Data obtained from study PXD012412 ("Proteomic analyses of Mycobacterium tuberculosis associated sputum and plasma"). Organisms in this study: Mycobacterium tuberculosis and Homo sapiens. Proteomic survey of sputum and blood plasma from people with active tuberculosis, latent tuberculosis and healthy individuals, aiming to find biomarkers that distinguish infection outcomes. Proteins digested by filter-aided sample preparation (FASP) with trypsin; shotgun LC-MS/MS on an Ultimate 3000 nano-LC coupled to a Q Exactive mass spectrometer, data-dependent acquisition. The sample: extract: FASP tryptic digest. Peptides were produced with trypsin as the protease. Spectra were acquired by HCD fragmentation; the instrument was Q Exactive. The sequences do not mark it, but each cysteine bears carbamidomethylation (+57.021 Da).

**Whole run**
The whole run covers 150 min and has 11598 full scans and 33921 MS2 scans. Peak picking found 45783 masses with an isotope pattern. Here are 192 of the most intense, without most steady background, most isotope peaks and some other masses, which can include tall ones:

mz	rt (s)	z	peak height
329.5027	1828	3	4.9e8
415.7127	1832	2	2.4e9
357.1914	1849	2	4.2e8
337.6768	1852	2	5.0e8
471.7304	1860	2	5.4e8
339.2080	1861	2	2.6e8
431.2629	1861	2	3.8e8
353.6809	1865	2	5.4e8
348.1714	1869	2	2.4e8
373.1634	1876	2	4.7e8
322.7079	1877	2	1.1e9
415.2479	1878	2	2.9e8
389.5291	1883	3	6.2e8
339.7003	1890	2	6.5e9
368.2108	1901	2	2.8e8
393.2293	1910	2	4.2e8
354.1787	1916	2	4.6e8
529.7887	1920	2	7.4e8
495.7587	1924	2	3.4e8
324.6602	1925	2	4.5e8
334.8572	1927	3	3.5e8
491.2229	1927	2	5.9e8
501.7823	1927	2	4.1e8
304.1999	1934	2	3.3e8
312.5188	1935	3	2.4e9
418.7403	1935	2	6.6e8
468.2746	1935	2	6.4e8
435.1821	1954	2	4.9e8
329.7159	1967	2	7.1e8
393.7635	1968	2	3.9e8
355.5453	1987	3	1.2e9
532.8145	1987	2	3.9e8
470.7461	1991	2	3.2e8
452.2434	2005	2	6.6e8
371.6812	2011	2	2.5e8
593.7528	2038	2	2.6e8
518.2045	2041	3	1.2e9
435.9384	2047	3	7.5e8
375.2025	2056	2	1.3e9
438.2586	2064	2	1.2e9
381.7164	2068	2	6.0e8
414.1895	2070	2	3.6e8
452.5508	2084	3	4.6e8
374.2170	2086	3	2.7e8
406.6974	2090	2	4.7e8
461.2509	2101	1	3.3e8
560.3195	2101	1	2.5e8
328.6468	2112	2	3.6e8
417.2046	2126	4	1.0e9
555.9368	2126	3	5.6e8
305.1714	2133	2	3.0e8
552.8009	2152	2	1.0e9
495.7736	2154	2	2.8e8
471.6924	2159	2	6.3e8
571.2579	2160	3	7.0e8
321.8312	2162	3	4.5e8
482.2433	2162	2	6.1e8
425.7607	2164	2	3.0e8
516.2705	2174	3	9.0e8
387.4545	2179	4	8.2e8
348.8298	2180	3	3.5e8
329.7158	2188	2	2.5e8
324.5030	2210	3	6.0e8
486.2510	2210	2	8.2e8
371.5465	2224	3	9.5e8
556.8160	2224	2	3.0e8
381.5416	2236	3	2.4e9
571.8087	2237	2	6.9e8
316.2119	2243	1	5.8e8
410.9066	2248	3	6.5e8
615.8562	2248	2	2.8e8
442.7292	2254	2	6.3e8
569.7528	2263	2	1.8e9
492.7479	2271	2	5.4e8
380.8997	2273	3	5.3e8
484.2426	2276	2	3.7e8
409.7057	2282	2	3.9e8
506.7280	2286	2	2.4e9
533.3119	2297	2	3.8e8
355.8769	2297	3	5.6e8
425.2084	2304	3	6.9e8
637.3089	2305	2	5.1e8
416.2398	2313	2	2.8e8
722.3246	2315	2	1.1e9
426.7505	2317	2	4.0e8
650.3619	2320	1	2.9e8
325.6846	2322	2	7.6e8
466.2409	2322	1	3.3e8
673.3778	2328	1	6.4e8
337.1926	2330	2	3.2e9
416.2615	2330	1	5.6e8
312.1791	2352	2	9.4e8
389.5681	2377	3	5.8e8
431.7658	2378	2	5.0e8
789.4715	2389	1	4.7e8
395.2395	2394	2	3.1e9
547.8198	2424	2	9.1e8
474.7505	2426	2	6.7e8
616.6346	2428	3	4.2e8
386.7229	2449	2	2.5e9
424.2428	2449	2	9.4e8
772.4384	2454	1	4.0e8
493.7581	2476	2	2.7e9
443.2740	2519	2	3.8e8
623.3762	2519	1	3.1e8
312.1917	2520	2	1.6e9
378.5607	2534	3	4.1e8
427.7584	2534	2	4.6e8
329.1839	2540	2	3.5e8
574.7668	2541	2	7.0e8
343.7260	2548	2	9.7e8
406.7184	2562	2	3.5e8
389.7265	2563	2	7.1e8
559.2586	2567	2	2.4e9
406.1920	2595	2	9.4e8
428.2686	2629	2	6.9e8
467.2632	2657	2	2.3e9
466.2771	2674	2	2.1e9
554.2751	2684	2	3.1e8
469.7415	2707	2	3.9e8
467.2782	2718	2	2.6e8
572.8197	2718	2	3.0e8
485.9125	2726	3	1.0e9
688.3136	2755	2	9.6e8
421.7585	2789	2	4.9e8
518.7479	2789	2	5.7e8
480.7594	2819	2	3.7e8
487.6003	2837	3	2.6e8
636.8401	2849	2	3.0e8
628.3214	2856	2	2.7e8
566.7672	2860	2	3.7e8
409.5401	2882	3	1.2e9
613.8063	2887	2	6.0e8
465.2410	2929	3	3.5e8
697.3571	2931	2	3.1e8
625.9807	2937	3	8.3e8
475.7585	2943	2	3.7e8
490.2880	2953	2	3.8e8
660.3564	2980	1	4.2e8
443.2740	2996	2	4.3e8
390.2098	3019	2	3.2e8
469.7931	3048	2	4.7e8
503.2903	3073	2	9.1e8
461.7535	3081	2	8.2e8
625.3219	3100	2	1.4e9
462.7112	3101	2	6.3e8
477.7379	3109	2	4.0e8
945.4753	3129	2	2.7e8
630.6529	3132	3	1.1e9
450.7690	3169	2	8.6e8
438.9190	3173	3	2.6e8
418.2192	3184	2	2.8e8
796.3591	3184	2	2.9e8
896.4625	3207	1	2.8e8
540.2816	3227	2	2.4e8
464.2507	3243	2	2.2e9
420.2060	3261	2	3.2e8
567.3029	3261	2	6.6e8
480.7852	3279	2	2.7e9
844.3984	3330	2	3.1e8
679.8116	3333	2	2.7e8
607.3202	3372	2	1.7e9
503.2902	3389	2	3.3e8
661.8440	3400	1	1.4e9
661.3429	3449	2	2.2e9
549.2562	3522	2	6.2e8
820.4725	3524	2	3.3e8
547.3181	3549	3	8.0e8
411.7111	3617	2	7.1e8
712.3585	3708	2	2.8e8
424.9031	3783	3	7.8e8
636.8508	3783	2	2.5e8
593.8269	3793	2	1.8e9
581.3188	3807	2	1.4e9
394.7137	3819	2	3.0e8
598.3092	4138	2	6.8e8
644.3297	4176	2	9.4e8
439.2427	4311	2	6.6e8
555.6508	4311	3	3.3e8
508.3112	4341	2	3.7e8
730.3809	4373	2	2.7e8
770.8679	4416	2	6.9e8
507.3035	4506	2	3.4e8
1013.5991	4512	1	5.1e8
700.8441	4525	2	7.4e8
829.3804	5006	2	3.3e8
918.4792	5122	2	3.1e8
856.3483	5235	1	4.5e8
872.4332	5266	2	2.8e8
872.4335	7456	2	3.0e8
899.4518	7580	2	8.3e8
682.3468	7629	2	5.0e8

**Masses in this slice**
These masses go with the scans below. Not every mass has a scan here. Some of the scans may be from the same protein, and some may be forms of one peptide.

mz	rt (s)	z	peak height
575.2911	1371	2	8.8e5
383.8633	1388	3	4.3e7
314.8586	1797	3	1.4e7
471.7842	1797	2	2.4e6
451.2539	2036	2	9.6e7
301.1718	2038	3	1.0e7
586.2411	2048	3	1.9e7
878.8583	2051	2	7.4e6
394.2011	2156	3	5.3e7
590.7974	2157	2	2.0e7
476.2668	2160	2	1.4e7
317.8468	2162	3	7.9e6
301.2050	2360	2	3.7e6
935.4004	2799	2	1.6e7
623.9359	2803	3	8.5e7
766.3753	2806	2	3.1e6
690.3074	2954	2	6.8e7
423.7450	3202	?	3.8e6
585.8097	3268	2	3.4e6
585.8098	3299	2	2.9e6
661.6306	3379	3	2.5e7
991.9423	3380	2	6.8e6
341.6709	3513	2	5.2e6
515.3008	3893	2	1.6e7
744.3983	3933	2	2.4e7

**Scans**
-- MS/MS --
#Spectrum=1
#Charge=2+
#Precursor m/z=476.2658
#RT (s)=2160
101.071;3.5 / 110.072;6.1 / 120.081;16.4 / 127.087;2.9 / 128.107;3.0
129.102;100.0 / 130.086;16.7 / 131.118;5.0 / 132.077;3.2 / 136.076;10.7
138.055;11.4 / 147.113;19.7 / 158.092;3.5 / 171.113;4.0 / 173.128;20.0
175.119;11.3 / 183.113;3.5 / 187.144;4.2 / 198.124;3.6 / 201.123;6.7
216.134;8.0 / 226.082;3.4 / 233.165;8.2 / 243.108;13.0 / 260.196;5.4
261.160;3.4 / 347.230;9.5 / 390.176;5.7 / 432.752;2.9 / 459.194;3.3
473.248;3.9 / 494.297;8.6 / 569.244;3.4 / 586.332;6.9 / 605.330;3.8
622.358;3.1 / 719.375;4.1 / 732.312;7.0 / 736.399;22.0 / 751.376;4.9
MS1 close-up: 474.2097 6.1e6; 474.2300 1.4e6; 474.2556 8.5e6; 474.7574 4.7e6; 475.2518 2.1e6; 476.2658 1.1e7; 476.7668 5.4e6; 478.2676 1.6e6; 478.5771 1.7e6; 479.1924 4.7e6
Peak annotations:
- y1, 147.113
- y2, 260.196
- y3, 347.230
- y4, 494.297
- y5, 622.358
- y6, 736.399
- y7^2+, 432.752
- b2, 216.134
- y1-H2O, 129.102
- y1-NH3, 130.086
- y5-NH3, 605.330
- y6-NH3, 719.375
- b2-H2O, 198.124
- int. NQF, 390.176
- Imm-Q, 101.071
- Imm-F, 120.081
Best candidate: SKNQFSLK (99%)

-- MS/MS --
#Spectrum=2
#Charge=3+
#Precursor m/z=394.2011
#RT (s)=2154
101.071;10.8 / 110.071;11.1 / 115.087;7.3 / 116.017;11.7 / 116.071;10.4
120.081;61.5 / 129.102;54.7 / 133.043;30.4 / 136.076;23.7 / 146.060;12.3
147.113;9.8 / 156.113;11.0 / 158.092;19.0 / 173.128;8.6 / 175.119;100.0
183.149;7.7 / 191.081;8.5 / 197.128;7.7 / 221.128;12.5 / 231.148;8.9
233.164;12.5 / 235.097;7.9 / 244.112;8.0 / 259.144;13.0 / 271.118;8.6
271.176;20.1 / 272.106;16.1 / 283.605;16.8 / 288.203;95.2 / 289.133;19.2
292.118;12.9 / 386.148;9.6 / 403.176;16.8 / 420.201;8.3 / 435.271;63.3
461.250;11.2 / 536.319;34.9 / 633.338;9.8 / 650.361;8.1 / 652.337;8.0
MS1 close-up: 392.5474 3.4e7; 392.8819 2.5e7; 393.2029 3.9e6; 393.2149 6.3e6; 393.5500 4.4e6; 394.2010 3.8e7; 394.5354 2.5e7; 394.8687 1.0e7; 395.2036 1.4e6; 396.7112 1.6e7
Peak annotations:
- y1, 175.119
- y2, 288.203
- y3, 435.271
- y4, 536.319
- y5, 650.361
- b2, 289.133
- b3, 403.176
- y1-NH3, 158.092
- y2-NH3, 271.176
- y5-NH3, 633.338
- b2-NH3, 272.106
- b3-NH3, 386.148
- a1, 133.043
- Imm-Q, 101.071
- Imm-F, 120.081
Best candidate: CKNQNTFLR (98%)

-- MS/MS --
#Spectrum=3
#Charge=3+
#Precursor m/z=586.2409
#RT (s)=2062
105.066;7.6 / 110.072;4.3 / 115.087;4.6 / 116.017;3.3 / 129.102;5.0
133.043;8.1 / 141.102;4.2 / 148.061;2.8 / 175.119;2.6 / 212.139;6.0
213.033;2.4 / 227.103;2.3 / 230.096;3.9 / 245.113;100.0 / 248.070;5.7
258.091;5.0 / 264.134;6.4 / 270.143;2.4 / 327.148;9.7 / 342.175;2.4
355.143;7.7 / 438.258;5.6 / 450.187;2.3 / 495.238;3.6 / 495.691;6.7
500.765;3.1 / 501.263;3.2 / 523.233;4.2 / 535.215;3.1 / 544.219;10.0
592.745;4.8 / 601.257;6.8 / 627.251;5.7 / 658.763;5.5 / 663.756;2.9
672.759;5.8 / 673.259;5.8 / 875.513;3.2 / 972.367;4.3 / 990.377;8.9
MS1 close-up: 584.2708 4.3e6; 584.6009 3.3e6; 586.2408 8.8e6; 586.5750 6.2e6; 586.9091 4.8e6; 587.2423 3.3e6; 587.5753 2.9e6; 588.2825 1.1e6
Peak annotations:
- y1, 148.061
- y2, 245.113
- b2, 248.070
- b8, 990.377
- b8^2+, 495.691
- b9^2+, 544.219
- b10^2+, 592.745
- b11^2+, 672.759
- y2-H2O, 227.103
- b8-H2O, 972.367
- b9-H2O^2+, 535.215
- b11-H2O^2+, 663.756
- int. CP-CO, 230.096
- int. CP, 258.091
- int. CPP, 355.143
- int. PPCPA, 523.233
- Imm-H, 110.072
- Imm-C(cam), 133.043
- b11^2+ M+1, 673.259
Best candidate: SCDKTHTCPPCPAPE (99%)

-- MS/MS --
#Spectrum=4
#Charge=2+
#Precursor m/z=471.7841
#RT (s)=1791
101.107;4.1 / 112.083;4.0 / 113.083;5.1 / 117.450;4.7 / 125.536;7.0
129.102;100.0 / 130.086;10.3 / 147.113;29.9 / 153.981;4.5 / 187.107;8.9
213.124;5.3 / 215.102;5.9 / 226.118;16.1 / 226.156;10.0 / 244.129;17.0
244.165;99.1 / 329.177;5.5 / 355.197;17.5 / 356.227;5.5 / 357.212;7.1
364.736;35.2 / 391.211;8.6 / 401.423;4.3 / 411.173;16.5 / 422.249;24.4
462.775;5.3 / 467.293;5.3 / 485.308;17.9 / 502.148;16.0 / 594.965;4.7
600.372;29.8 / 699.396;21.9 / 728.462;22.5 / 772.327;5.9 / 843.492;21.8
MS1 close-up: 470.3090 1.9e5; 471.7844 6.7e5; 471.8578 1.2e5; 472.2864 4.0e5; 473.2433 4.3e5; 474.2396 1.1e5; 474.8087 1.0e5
Peak annotations:
- y1, 147.113
- y2, 244.165
- y5, 600.372
- y6, 728.462
- y6^2+, 364.736
- y7, 843.492
- y7^2+, 422.249
- b2, 215.102
- b6, 699.396
- y1-H2O, 129.102
- y1-NH3, 130.086
- y2-H2O, 226.156
- y3-H2O, 355.197
- y6-NH3^2+, 356.227
- a2, 187.107
- precursor-H2O^2+, 462.775
- int. DK, 244.129
- int. KVE, 357.212
- int. KKVE, 485.308
- Imm-K, 101.107
Best candidate: VDKKVEPK (99%)

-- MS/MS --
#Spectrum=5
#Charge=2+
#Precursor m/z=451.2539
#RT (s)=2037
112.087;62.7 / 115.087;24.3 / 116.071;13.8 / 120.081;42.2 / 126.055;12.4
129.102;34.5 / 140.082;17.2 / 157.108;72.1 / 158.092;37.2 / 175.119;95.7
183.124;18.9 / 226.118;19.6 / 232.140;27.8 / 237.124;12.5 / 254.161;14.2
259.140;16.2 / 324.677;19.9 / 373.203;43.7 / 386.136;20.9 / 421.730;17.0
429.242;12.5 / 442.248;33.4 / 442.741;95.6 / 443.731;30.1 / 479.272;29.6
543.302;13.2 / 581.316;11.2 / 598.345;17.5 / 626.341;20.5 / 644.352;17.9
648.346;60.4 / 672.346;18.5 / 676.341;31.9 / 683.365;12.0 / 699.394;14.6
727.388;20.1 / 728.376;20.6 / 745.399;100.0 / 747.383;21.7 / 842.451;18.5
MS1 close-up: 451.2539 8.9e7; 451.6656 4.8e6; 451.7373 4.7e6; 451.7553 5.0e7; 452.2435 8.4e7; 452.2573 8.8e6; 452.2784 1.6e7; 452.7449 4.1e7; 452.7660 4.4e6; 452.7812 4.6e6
Peak annotations:
- y1, 175.119
- y5, 648.346
- y5^2+, 324.677
- y6, 745.399
- y6^2+, 373.203
- b2, 254.161
- b4, 479.272
- b5, 626.341
- b6, 727.388
- y1-H2O, 157.108
- y1-NH3, 158.092
- y2-NH3, 259.140
- y6-NH3, 728.376
- a5, 598.345
- a6, 699.394
- precursor-H2O^2+, 442.248
- precursor-NH3^2+, 442.741
- int. PQ, 226.118
- Imm-R-NH3, 112.087
- Imm-F, 120.081
Best candidate: RPPQFTR (98%)

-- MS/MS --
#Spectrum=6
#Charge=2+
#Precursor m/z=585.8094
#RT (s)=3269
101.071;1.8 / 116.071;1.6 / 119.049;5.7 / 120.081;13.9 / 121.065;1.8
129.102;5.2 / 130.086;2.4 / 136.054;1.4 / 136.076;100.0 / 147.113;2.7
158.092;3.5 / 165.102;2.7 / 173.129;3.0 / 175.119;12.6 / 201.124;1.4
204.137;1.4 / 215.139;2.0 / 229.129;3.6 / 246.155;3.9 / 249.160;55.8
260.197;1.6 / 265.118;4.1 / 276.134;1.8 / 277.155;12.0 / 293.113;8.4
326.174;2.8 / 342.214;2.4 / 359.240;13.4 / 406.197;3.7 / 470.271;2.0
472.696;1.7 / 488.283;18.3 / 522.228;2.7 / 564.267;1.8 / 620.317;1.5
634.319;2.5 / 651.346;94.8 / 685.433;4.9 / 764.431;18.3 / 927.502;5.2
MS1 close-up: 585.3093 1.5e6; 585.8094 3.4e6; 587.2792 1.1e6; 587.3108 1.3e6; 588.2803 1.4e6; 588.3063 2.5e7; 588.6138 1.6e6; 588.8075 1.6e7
Peak annotations: none
Best candidate: no confident match

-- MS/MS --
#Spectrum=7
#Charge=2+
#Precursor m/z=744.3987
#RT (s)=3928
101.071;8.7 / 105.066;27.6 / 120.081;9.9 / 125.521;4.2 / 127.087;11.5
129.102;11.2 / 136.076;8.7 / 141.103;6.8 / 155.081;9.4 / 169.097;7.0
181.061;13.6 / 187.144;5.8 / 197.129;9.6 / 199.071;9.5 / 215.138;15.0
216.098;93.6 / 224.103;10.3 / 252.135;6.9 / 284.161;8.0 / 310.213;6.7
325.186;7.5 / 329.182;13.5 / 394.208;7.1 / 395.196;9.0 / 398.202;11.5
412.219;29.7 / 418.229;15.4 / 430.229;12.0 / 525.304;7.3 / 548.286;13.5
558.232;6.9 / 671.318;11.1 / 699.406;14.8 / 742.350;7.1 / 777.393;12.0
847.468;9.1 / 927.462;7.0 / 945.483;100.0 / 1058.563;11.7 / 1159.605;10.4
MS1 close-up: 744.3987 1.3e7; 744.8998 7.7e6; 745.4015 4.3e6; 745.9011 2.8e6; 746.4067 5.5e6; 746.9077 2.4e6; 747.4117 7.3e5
Peak annotations: none
Best candidate: not identified

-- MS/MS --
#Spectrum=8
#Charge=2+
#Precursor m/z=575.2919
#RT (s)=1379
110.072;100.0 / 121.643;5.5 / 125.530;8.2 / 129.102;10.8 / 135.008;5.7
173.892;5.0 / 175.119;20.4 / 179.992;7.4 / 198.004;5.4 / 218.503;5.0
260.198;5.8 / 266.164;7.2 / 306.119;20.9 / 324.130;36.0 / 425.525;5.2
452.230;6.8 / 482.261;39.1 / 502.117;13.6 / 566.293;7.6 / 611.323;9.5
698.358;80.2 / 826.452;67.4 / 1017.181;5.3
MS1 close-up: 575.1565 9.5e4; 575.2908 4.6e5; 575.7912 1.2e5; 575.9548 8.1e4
Peak annotations:
- y1, 175.119
- y5, 611.323
- y6, 698.358
- y7, 826.452
- y8^2+, 482.261
- b3, 324.130
- b4, 452.230
- b3-H2O, 306.119
- Imm-H, 110.072
Best candidate: DAHKSEVAHR (99%)

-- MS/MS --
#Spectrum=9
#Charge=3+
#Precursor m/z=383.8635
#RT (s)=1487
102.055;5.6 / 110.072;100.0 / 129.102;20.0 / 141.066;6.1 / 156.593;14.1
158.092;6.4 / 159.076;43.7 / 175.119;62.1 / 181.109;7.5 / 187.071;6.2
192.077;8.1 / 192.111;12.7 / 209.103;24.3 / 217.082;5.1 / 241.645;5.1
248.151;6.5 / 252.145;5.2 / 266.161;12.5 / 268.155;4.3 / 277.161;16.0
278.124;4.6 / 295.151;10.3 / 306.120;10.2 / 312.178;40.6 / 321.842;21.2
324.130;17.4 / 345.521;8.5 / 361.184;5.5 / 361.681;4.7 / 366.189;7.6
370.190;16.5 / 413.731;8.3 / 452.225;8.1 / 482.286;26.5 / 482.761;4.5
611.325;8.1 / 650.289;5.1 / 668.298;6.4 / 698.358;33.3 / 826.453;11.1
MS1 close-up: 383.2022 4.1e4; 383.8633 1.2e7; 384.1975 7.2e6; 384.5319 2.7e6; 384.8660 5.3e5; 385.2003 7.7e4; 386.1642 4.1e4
Same neutral mass as scan 8, in a different charge state, but 2 min later. Shared peaks include scan 8's b3, b4, y1, y5, y6 and y7.
Peak annotations:
- y1, 175.119
- y2, 312.178
- y2^2+, 156.593
- y3^2+, 192.111
- y4, 482.286
- y4^2+, 241.645
- y5, 611.325
- y6, 698.358
- y7, 826.453
- y7^2+, 413.731
- y8^3+, 321.842
- y9^3+, 345.521
- b2, 187.071
- b3, 324.130
- b4, 452.225
- b6, 668.298
- y1-NH3, 158.092
- y2-NH3, 295.151
- y3-NH3, 366.189
- b3-H2O, 306.120
- b6-H2O, 650.289
- a2, 159.076
- int. AH-CO, 181.109
- int. AH, 209.103
- int. SE, 217.082
- int. HK, 266.161
- Imm-E, 102.055
- Imm-H, 110.072
Best candidate: DAHKSEVAHR (99%)

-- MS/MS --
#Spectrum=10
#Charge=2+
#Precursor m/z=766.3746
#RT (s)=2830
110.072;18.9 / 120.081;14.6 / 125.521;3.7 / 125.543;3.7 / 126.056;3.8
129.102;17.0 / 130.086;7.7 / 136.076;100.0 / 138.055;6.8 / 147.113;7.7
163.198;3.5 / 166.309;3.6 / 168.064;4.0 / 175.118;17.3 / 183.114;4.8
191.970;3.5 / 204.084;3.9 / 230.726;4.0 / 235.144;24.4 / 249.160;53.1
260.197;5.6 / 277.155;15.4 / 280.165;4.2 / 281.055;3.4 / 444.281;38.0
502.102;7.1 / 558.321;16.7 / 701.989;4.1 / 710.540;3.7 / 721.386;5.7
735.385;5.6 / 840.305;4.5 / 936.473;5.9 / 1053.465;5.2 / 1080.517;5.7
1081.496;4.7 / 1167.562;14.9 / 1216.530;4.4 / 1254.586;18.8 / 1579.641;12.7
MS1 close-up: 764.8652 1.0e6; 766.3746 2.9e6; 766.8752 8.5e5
Peak annotations:
- y1, 147.113
- y2, 260.197
- y4, 444.281
- y5, 558.321
- y6, 721.386
- y8, 936.473
- y10, 1080.517
- y11, 1167.562
- y1-H2O, 129.102
- y1-NH3, 130.086
- Imm-H, 110.072
- Imm-Y, 136.076
Best candidate: INHSGSTNYNPSLK (90%)

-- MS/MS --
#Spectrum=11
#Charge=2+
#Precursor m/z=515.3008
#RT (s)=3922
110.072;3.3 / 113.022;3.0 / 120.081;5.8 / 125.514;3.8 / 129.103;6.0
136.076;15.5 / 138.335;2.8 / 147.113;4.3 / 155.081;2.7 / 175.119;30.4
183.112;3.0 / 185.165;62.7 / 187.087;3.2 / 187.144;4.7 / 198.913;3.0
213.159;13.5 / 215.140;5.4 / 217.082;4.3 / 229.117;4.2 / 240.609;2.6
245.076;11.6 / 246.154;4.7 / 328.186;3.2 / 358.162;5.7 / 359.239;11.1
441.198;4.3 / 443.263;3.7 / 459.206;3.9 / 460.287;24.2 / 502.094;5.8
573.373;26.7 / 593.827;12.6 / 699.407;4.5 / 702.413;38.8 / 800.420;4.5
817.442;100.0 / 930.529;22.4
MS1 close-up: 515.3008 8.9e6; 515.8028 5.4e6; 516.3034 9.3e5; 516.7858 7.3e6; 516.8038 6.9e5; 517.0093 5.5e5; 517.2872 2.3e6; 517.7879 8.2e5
Peak annotations:
- y1, 175.119
- y2, 246.154
- y3, 359.239
- y4, 460.287
- y5, 573.373
- y6, 702.413
- y7, 817.442
- y8, 930.529
- b2, 213.159
- b3, 328.186
- y4-NH3, 443.263
- y7-NH3, 800.420
- a2, 185.165
- int. LT-CO, 187.144
- int. LT, 215.140
- int. DE-CO, 217.082
- int. LD, 229.117
- int. DE, 245.076
- int. LDE, 358.162
- int. DELT, 459.206
Best candidate: VLDELTLAR (99%)

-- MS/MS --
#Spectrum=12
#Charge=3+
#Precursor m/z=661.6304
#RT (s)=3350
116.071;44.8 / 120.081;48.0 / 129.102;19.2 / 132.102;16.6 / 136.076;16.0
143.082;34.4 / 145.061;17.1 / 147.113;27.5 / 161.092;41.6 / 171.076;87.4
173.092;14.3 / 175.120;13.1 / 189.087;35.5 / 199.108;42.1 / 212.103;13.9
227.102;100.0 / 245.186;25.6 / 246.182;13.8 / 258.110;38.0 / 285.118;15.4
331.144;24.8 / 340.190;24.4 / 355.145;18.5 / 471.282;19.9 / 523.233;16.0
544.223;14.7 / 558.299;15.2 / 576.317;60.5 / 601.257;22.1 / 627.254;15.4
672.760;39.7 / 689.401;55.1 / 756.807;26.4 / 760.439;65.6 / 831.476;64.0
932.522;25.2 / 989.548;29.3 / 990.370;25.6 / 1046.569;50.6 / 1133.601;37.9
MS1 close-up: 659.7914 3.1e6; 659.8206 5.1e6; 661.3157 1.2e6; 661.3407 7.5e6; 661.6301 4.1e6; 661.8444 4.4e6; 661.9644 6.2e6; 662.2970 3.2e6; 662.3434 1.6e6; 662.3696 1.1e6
Compared with scan 3, this peptide measures about 226.17 Da heavier. Recurring here: that scan's b8, b9^2+ and b11^2+. Shifted by that mass: that scan's y2 to 471.282 (y4 here).
Peak annotations:
- y1, 132.102
- y2, 245.186
- y4, 471.282
- b8, 990.370
- b9^2+, 544.223
- b11^2+, 672.760
- b13^2+, 756.807
Best candidate: SCDKTHTCPPCPAPELL (90%)

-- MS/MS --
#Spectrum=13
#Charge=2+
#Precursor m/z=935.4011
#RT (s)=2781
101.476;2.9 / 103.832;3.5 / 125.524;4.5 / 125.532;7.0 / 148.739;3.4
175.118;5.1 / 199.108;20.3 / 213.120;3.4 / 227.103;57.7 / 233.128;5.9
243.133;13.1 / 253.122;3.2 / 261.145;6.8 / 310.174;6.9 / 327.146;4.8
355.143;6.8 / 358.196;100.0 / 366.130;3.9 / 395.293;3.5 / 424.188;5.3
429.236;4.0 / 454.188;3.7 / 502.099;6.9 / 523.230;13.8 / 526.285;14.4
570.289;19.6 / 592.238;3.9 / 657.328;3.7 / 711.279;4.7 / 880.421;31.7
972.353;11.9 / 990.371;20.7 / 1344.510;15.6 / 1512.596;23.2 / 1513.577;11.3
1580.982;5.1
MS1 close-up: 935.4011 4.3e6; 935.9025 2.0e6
Compared with scan 3, the neutral mass is about 113.09 Da heavier. Recurring here: scan 3's b8. Shifted by that mass: scan 3's y1 to 261.145 (y2 here), y2 to 358.196 (y3 here).
Peak annotations:
- y2, 261.145
- y3, 358.196
- y4, 429.236
- y5, 526.285
- y8, 880.421
- b5, 592.238
- b8, 990.371
- b11, 1344.510
- b13, 1512.596
- y2-H2O, 243.133
- b6-H2O, 711.279
- b8-H2O, 972.353
- int. PE-CO, 199.108
- int. PE, 227.103
- int. CPP, 355.143
- int. PPCPA, 523.230
Best candidate: SCDKTHTCPPCPAPEL (90%)

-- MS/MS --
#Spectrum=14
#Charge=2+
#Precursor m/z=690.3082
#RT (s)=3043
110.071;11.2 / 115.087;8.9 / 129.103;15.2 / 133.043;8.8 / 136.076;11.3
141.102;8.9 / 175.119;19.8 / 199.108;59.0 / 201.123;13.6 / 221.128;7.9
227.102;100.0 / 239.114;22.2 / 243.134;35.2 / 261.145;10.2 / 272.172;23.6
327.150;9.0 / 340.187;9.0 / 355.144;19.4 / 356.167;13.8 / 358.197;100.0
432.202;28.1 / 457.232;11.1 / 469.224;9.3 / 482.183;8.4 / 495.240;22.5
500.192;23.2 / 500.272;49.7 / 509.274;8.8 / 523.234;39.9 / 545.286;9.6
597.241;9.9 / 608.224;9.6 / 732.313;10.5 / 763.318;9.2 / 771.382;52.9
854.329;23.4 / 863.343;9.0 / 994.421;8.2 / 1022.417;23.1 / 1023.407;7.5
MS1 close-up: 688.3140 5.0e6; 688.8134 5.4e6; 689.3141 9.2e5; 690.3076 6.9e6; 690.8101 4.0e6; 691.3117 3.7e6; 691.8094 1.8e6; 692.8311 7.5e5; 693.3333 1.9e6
Relative to scan 13, the neutral mass is about 490.19 Da lighter. Shared peaks include that scan's y2 and y3. Moved by the same mass: scan 13's b8 to 500.192 (b4 here), b11 to 854.329 (b7 here), b13 to 1022.417 (b9 here).
Peak annotations:
- y2, 261.145
- y3, 358.197
- b2, 239.114
- b4, 500.192
- b5, 597.241
- b7, 854.329
- b9, 1022.417
- y2-H2O, 243.134
- y3-H2O, 340.187
- b4-H2O, 482.183
- a9, 994.421
- int. CPP, 355.144
- int. PPCPA, 523.234
- Imm-H, 110.071
- Imm-C(cam), 133.043
Best candidate: THTCPPCPAPEL (99%)

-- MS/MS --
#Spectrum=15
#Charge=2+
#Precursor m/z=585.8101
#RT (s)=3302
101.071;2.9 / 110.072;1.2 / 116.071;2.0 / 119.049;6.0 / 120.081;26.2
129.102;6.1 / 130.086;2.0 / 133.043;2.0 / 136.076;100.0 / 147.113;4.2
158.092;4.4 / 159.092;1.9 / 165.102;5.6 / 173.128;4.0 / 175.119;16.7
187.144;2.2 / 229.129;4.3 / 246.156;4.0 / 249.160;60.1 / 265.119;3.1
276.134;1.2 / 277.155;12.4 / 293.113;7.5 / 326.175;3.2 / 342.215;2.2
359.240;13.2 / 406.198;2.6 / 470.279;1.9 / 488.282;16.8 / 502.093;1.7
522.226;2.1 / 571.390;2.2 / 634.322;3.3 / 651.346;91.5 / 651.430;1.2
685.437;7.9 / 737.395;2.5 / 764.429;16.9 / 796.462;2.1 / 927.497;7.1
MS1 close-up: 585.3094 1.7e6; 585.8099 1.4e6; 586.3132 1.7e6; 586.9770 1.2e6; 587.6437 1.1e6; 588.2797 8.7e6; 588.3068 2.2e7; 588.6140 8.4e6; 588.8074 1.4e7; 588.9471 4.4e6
Peak annotations: none
Best candidate: unassigned

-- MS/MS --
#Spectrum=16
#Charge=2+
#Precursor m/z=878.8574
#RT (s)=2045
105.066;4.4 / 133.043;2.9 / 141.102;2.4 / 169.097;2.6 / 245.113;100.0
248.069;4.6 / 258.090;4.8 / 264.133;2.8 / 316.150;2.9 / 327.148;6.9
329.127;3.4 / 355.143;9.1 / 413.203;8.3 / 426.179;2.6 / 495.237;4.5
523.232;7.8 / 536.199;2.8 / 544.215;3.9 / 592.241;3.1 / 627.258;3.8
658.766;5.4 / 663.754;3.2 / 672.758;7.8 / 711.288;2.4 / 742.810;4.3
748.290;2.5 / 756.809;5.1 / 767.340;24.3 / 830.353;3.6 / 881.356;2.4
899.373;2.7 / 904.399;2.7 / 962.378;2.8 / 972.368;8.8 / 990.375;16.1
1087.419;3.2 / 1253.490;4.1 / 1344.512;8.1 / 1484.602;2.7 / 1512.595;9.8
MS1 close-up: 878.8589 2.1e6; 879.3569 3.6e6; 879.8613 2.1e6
The same neutral mass as scan 3, at another charge and at about the same time. The peaks in common include that scan's b2, b8, b9^2+, b11^2+ and y2.
Peak annotations:
- y2, 245.113
- y3, 316.150
- y4, 413.203
- y7, 767.340
- b2, 248.069
- b5, 592.241
- b7, 830.353
- b8, 990.375
- b9, 1087.419
- b9^2+, 544.215
- b11, 1344.512
- b11^2+, 672.758
- b13, 1512.595
- b13^2+, 756.809
- b6-H2O, 711.288
- b8-H2O, 972.368
- b11-H2O^2+, 663.754
- b13-NH3^2+, 748.290
- a8, 962.378
- a13, 1484.602
- int. PA-CO, 141.102
- int. PA, 169.097
- int. CP, 258.090
- int. CPA, 329.127
- int. CPP, 355.143
- int. PCPA, 426.179
- int. PPCPA, 523.232
- Imm-C(cam), 133.043
Best candidate: SCDKTHTCPPCPAPE (99%)

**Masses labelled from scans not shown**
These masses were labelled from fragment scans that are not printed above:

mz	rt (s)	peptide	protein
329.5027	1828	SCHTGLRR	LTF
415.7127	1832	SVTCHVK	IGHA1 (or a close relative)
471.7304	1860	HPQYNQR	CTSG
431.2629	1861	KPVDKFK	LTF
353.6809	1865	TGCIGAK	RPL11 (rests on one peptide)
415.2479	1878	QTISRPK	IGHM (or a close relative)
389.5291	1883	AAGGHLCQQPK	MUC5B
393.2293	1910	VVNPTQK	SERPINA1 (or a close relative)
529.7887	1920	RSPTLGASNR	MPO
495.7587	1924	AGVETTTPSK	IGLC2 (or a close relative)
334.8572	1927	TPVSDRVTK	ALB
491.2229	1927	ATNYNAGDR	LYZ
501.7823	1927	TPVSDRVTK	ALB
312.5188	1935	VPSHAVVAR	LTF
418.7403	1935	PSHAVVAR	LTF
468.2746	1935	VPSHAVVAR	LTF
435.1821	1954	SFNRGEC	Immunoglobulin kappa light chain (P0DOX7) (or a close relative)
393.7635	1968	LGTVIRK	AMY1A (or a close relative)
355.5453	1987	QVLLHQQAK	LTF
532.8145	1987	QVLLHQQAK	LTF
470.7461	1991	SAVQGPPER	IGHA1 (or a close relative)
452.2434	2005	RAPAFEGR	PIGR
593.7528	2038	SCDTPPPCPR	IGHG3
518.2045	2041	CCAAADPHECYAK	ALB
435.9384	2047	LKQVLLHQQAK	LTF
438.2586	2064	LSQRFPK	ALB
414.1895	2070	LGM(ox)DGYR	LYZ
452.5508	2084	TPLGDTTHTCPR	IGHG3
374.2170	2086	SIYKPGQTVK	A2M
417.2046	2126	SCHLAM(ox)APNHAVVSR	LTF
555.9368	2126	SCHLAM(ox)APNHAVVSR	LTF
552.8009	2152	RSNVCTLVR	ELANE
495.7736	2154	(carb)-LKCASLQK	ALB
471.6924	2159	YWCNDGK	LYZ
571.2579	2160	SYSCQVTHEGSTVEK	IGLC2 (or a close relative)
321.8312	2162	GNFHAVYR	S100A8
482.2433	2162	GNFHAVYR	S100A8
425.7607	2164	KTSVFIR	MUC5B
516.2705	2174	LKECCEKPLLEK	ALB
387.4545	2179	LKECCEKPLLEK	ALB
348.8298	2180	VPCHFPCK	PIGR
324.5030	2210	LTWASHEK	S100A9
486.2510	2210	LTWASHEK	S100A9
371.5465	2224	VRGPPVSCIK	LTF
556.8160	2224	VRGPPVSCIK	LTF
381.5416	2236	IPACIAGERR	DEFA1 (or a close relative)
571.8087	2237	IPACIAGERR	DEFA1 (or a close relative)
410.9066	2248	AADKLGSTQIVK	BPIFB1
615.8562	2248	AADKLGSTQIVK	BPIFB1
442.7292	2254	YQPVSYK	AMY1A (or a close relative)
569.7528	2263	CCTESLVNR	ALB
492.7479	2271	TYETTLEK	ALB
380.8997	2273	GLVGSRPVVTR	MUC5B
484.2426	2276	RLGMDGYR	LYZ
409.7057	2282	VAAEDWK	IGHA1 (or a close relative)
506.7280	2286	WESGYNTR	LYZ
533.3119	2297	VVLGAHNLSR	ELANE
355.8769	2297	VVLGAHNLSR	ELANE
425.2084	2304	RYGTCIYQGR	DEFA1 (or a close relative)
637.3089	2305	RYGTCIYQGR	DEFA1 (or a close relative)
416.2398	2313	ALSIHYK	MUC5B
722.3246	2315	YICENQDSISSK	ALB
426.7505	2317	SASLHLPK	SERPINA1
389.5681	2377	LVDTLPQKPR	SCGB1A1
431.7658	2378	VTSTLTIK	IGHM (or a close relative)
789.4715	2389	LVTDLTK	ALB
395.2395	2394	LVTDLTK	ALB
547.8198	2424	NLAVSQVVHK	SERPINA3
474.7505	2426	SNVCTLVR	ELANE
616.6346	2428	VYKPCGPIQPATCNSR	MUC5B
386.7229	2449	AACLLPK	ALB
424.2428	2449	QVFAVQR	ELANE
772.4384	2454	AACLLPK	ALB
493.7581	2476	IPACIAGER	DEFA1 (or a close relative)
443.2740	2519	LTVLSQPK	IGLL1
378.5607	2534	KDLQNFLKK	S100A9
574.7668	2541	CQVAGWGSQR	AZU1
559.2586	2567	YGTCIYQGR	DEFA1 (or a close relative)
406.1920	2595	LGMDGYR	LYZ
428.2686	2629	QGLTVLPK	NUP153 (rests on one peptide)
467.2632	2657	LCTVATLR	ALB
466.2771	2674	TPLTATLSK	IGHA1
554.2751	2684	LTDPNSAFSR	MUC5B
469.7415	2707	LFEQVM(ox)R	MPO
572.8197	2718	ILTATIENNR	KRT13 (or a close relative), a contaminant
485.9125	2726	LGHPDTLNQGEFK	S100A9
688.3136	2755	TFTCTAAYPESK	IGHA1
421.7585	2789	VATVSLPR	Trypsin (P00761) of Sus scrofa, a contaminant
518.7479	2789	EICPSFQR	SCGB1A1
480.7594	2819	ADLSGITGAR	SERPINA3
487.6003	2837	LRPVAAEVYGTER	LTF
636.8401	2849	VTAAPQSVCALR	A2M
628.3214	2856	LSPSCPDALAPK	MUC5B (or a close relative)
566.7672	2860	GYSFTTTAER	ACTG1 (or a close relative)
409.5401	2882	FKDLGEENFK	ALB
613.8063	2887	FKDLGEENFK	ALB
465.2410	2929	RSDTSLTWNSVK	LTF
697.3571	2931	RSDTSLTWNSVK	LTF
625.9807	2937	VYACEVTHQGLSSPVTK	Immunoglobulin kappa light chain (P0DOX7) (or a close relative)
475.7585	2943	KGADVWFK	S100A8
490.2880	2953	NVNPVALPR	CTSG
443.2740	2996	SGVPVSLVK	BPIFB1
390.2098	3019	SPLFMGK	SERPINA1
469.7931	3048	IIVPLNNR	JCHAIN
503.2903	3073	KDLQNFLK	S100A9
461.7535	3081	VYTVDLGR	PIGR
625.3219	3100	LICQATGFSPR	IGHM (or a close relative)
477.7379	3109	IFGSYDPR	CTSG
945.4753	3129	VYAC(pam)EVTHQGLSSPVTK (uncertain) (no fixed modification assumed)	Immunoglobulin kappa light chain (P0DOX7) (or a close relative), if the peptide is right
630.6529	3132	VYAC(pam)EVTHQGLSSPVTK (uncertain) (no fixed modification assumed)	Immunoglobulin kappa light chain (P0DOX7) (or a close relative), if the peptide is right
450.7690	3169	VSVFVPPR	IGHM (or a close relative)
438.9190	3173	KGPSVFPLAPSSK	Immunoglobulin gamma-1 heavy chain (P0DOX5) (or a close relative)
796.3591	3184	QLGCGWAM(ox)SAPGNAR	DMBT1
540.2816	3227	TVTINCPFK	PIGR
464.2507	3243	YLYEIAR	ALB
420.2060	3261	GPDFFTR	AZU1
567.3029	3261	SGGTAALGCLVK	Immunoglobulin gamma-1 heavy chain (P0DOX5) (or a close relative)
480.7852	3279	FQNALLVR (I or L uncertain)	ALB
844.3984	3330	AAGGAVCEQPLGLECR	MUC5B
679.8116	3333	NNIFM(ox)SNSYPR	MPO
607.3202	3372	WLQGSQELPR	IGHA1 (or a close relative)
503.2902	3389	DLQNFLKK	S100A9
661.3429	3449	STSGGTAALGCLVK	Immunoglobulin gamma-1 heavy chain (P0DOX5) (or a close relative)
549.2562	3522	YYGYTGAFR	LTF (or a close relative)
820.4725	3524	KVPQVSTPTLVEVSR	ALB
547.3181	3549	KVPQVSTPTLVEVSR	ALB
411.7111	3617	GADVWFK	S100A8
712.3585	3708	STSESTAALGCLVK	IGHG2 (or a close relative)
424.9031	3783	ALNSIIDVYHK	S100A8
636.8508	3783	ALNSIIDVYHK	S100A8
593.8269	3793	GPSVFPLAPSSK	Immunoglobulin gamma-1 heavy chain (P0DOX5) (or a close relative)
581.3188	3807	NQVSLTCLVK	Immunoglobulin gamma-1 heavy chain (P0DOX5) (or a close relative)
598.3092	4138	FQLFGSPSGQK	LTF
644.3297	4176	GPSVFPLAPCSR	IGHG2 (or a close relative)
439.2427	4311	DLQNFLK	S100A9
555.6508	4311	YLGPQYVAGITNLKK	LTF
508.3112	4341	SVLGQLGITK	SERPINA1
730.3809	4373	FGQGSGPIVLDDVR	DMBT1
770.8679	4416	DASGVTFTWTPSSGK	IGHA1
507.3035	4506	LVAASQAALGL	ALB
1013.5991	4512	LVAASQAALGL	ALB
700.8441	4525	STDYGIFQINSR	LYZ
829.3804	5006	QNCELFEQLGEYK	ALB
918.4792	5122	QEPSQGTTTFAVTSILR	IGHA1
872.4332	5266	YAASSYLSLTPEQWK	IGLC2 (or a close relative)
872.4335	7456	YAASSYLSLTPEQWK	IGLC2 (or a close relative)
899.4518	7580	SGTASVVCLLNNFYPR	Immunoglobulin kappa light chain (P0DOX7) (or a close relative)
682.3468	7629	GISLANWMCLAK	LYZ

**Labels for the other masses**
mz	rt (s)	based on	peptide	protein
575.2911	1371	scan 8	DAHKSEVAHR	ALB
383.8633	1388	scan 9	DAHKSEVAHR	ALB
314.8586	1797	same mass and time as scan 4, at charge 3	VDKKVEPK	Immunoglobulin gamma-1 heavy chain (P0DOX5) (or a close relative)
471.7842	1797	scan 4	VDKKVEPK	Immunoglobulin gamma-1 heavy chain (P0DOX5) (or a close relative)
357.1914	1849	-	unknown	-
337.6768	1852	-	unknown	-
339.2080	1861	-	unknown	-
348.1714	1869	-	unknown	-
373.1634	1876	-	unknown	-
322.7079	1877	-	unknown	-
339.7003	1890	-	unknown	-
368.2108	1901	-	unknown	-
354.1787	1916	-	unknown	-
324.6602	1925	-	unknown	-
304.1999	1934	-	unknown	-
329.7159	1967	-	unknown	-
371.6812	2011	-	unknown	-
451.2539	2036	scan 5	RPPQFTR	RNASE3
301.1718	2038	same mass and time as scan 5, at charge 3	RPPQFTR	RNASE3
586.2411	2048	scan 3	SCDKTHTCPPCPAPE	Immunoglobulin gamma-1 heavy chain (P0DOX5) (or a close relative)
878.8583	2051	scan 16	SCDKTHTCPPCPAPE	Immunoglobulin gamma-1 heavy chain (P0DOX5) (or a close relative)
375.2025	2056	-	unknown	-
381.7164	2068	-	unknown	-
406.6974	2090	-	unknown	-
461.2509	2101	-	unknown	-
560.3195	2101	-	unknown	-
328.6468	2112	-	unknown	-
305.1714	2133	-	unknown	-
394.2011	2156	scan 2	CKNQNTFLR	RNASE3
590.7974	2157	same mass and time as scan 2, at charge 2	CKNQNTFLR	RNASE3
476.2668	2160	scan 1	SKNQFSLK	IGHV4-34 (or a close relative)
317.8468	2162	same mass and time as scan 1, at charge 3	SKNQFSLK	IGHV4-34 (or a close relative)
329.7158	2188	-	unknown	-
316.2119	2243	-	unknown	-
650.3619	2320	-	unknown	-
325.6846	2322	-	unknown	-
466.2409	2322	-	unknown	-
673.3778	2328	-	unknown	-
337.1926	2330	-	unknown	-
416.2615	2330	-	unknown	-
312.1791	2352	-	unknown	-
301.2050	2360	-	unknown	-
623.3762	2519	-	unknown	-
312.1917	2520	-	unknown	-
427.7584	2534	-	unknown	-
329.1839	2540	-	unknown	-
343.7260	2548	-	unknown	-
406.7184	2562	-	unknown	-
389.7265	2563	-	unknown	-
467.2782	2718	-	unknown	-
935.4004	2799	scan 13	SCDKTHTCPPCPAPEL	Immunoglobulin gamma-1 heavy chain (P0DOX5) (or a close relative)
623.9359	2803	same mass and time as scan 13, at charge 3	SCDKTHTCPPCPAPEL	Immunoglobulin gamma-1 heavy chain (P0DOX5) (or a close relative)
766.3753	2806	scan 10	INHSGSTNYNPSLK	IGHV4-34
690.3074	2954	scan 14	THTCPPCPAPEL	Immunoglobulin gamma-1 heavy chain (P0DOX5) (or a close relative)
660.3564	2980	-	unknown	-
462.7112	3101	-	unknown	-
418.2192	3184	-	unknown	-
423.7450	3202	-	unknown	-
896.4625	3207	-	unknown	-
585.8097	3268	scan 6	unknown	-
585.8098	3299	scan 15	unknown	-
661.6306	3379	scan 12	SCDKTHTCPPCPAPELL	Immunoglobulin gamma-1 heavy chain (P0DOX5) (or a close relative)
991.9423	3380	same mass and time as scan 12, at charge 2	SCDKTHTCPPCPAPELL	Immunoglobulin gamma-1 heavy chain (P0DOX5) (or a close relative)
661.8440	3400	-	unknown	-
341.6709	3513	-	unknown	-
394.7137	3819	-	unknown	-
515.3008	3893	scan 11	VLDELTLAR	KRT16 (or a close relative), a contaminant
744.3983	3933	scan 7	unknown	-
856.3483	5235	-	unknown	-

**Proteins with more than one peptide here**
- Scans 1 and 10: 2 peptides of Immunoglobulin heavy variable 4-34 (IGHV4-34, P06331). These scans cover residues 77-90 and 100-107 of its 123 residues. 1 of the peptides could also come from a close relative.
- Scans 2 and 5: 2 peptides of Eosinophil cationic protein (RNASE3, P12724). These scans cover residues 28-34 and 64-72 of its 160 residues.
- Scans 3, 4, 12, 13, 14 and 16: 5 peptides of Immunoglobulin gamma-1 heavy chain (P0DOX5). These scans cover residues 213-237 of its 449 residues. Each could also come from a close relative.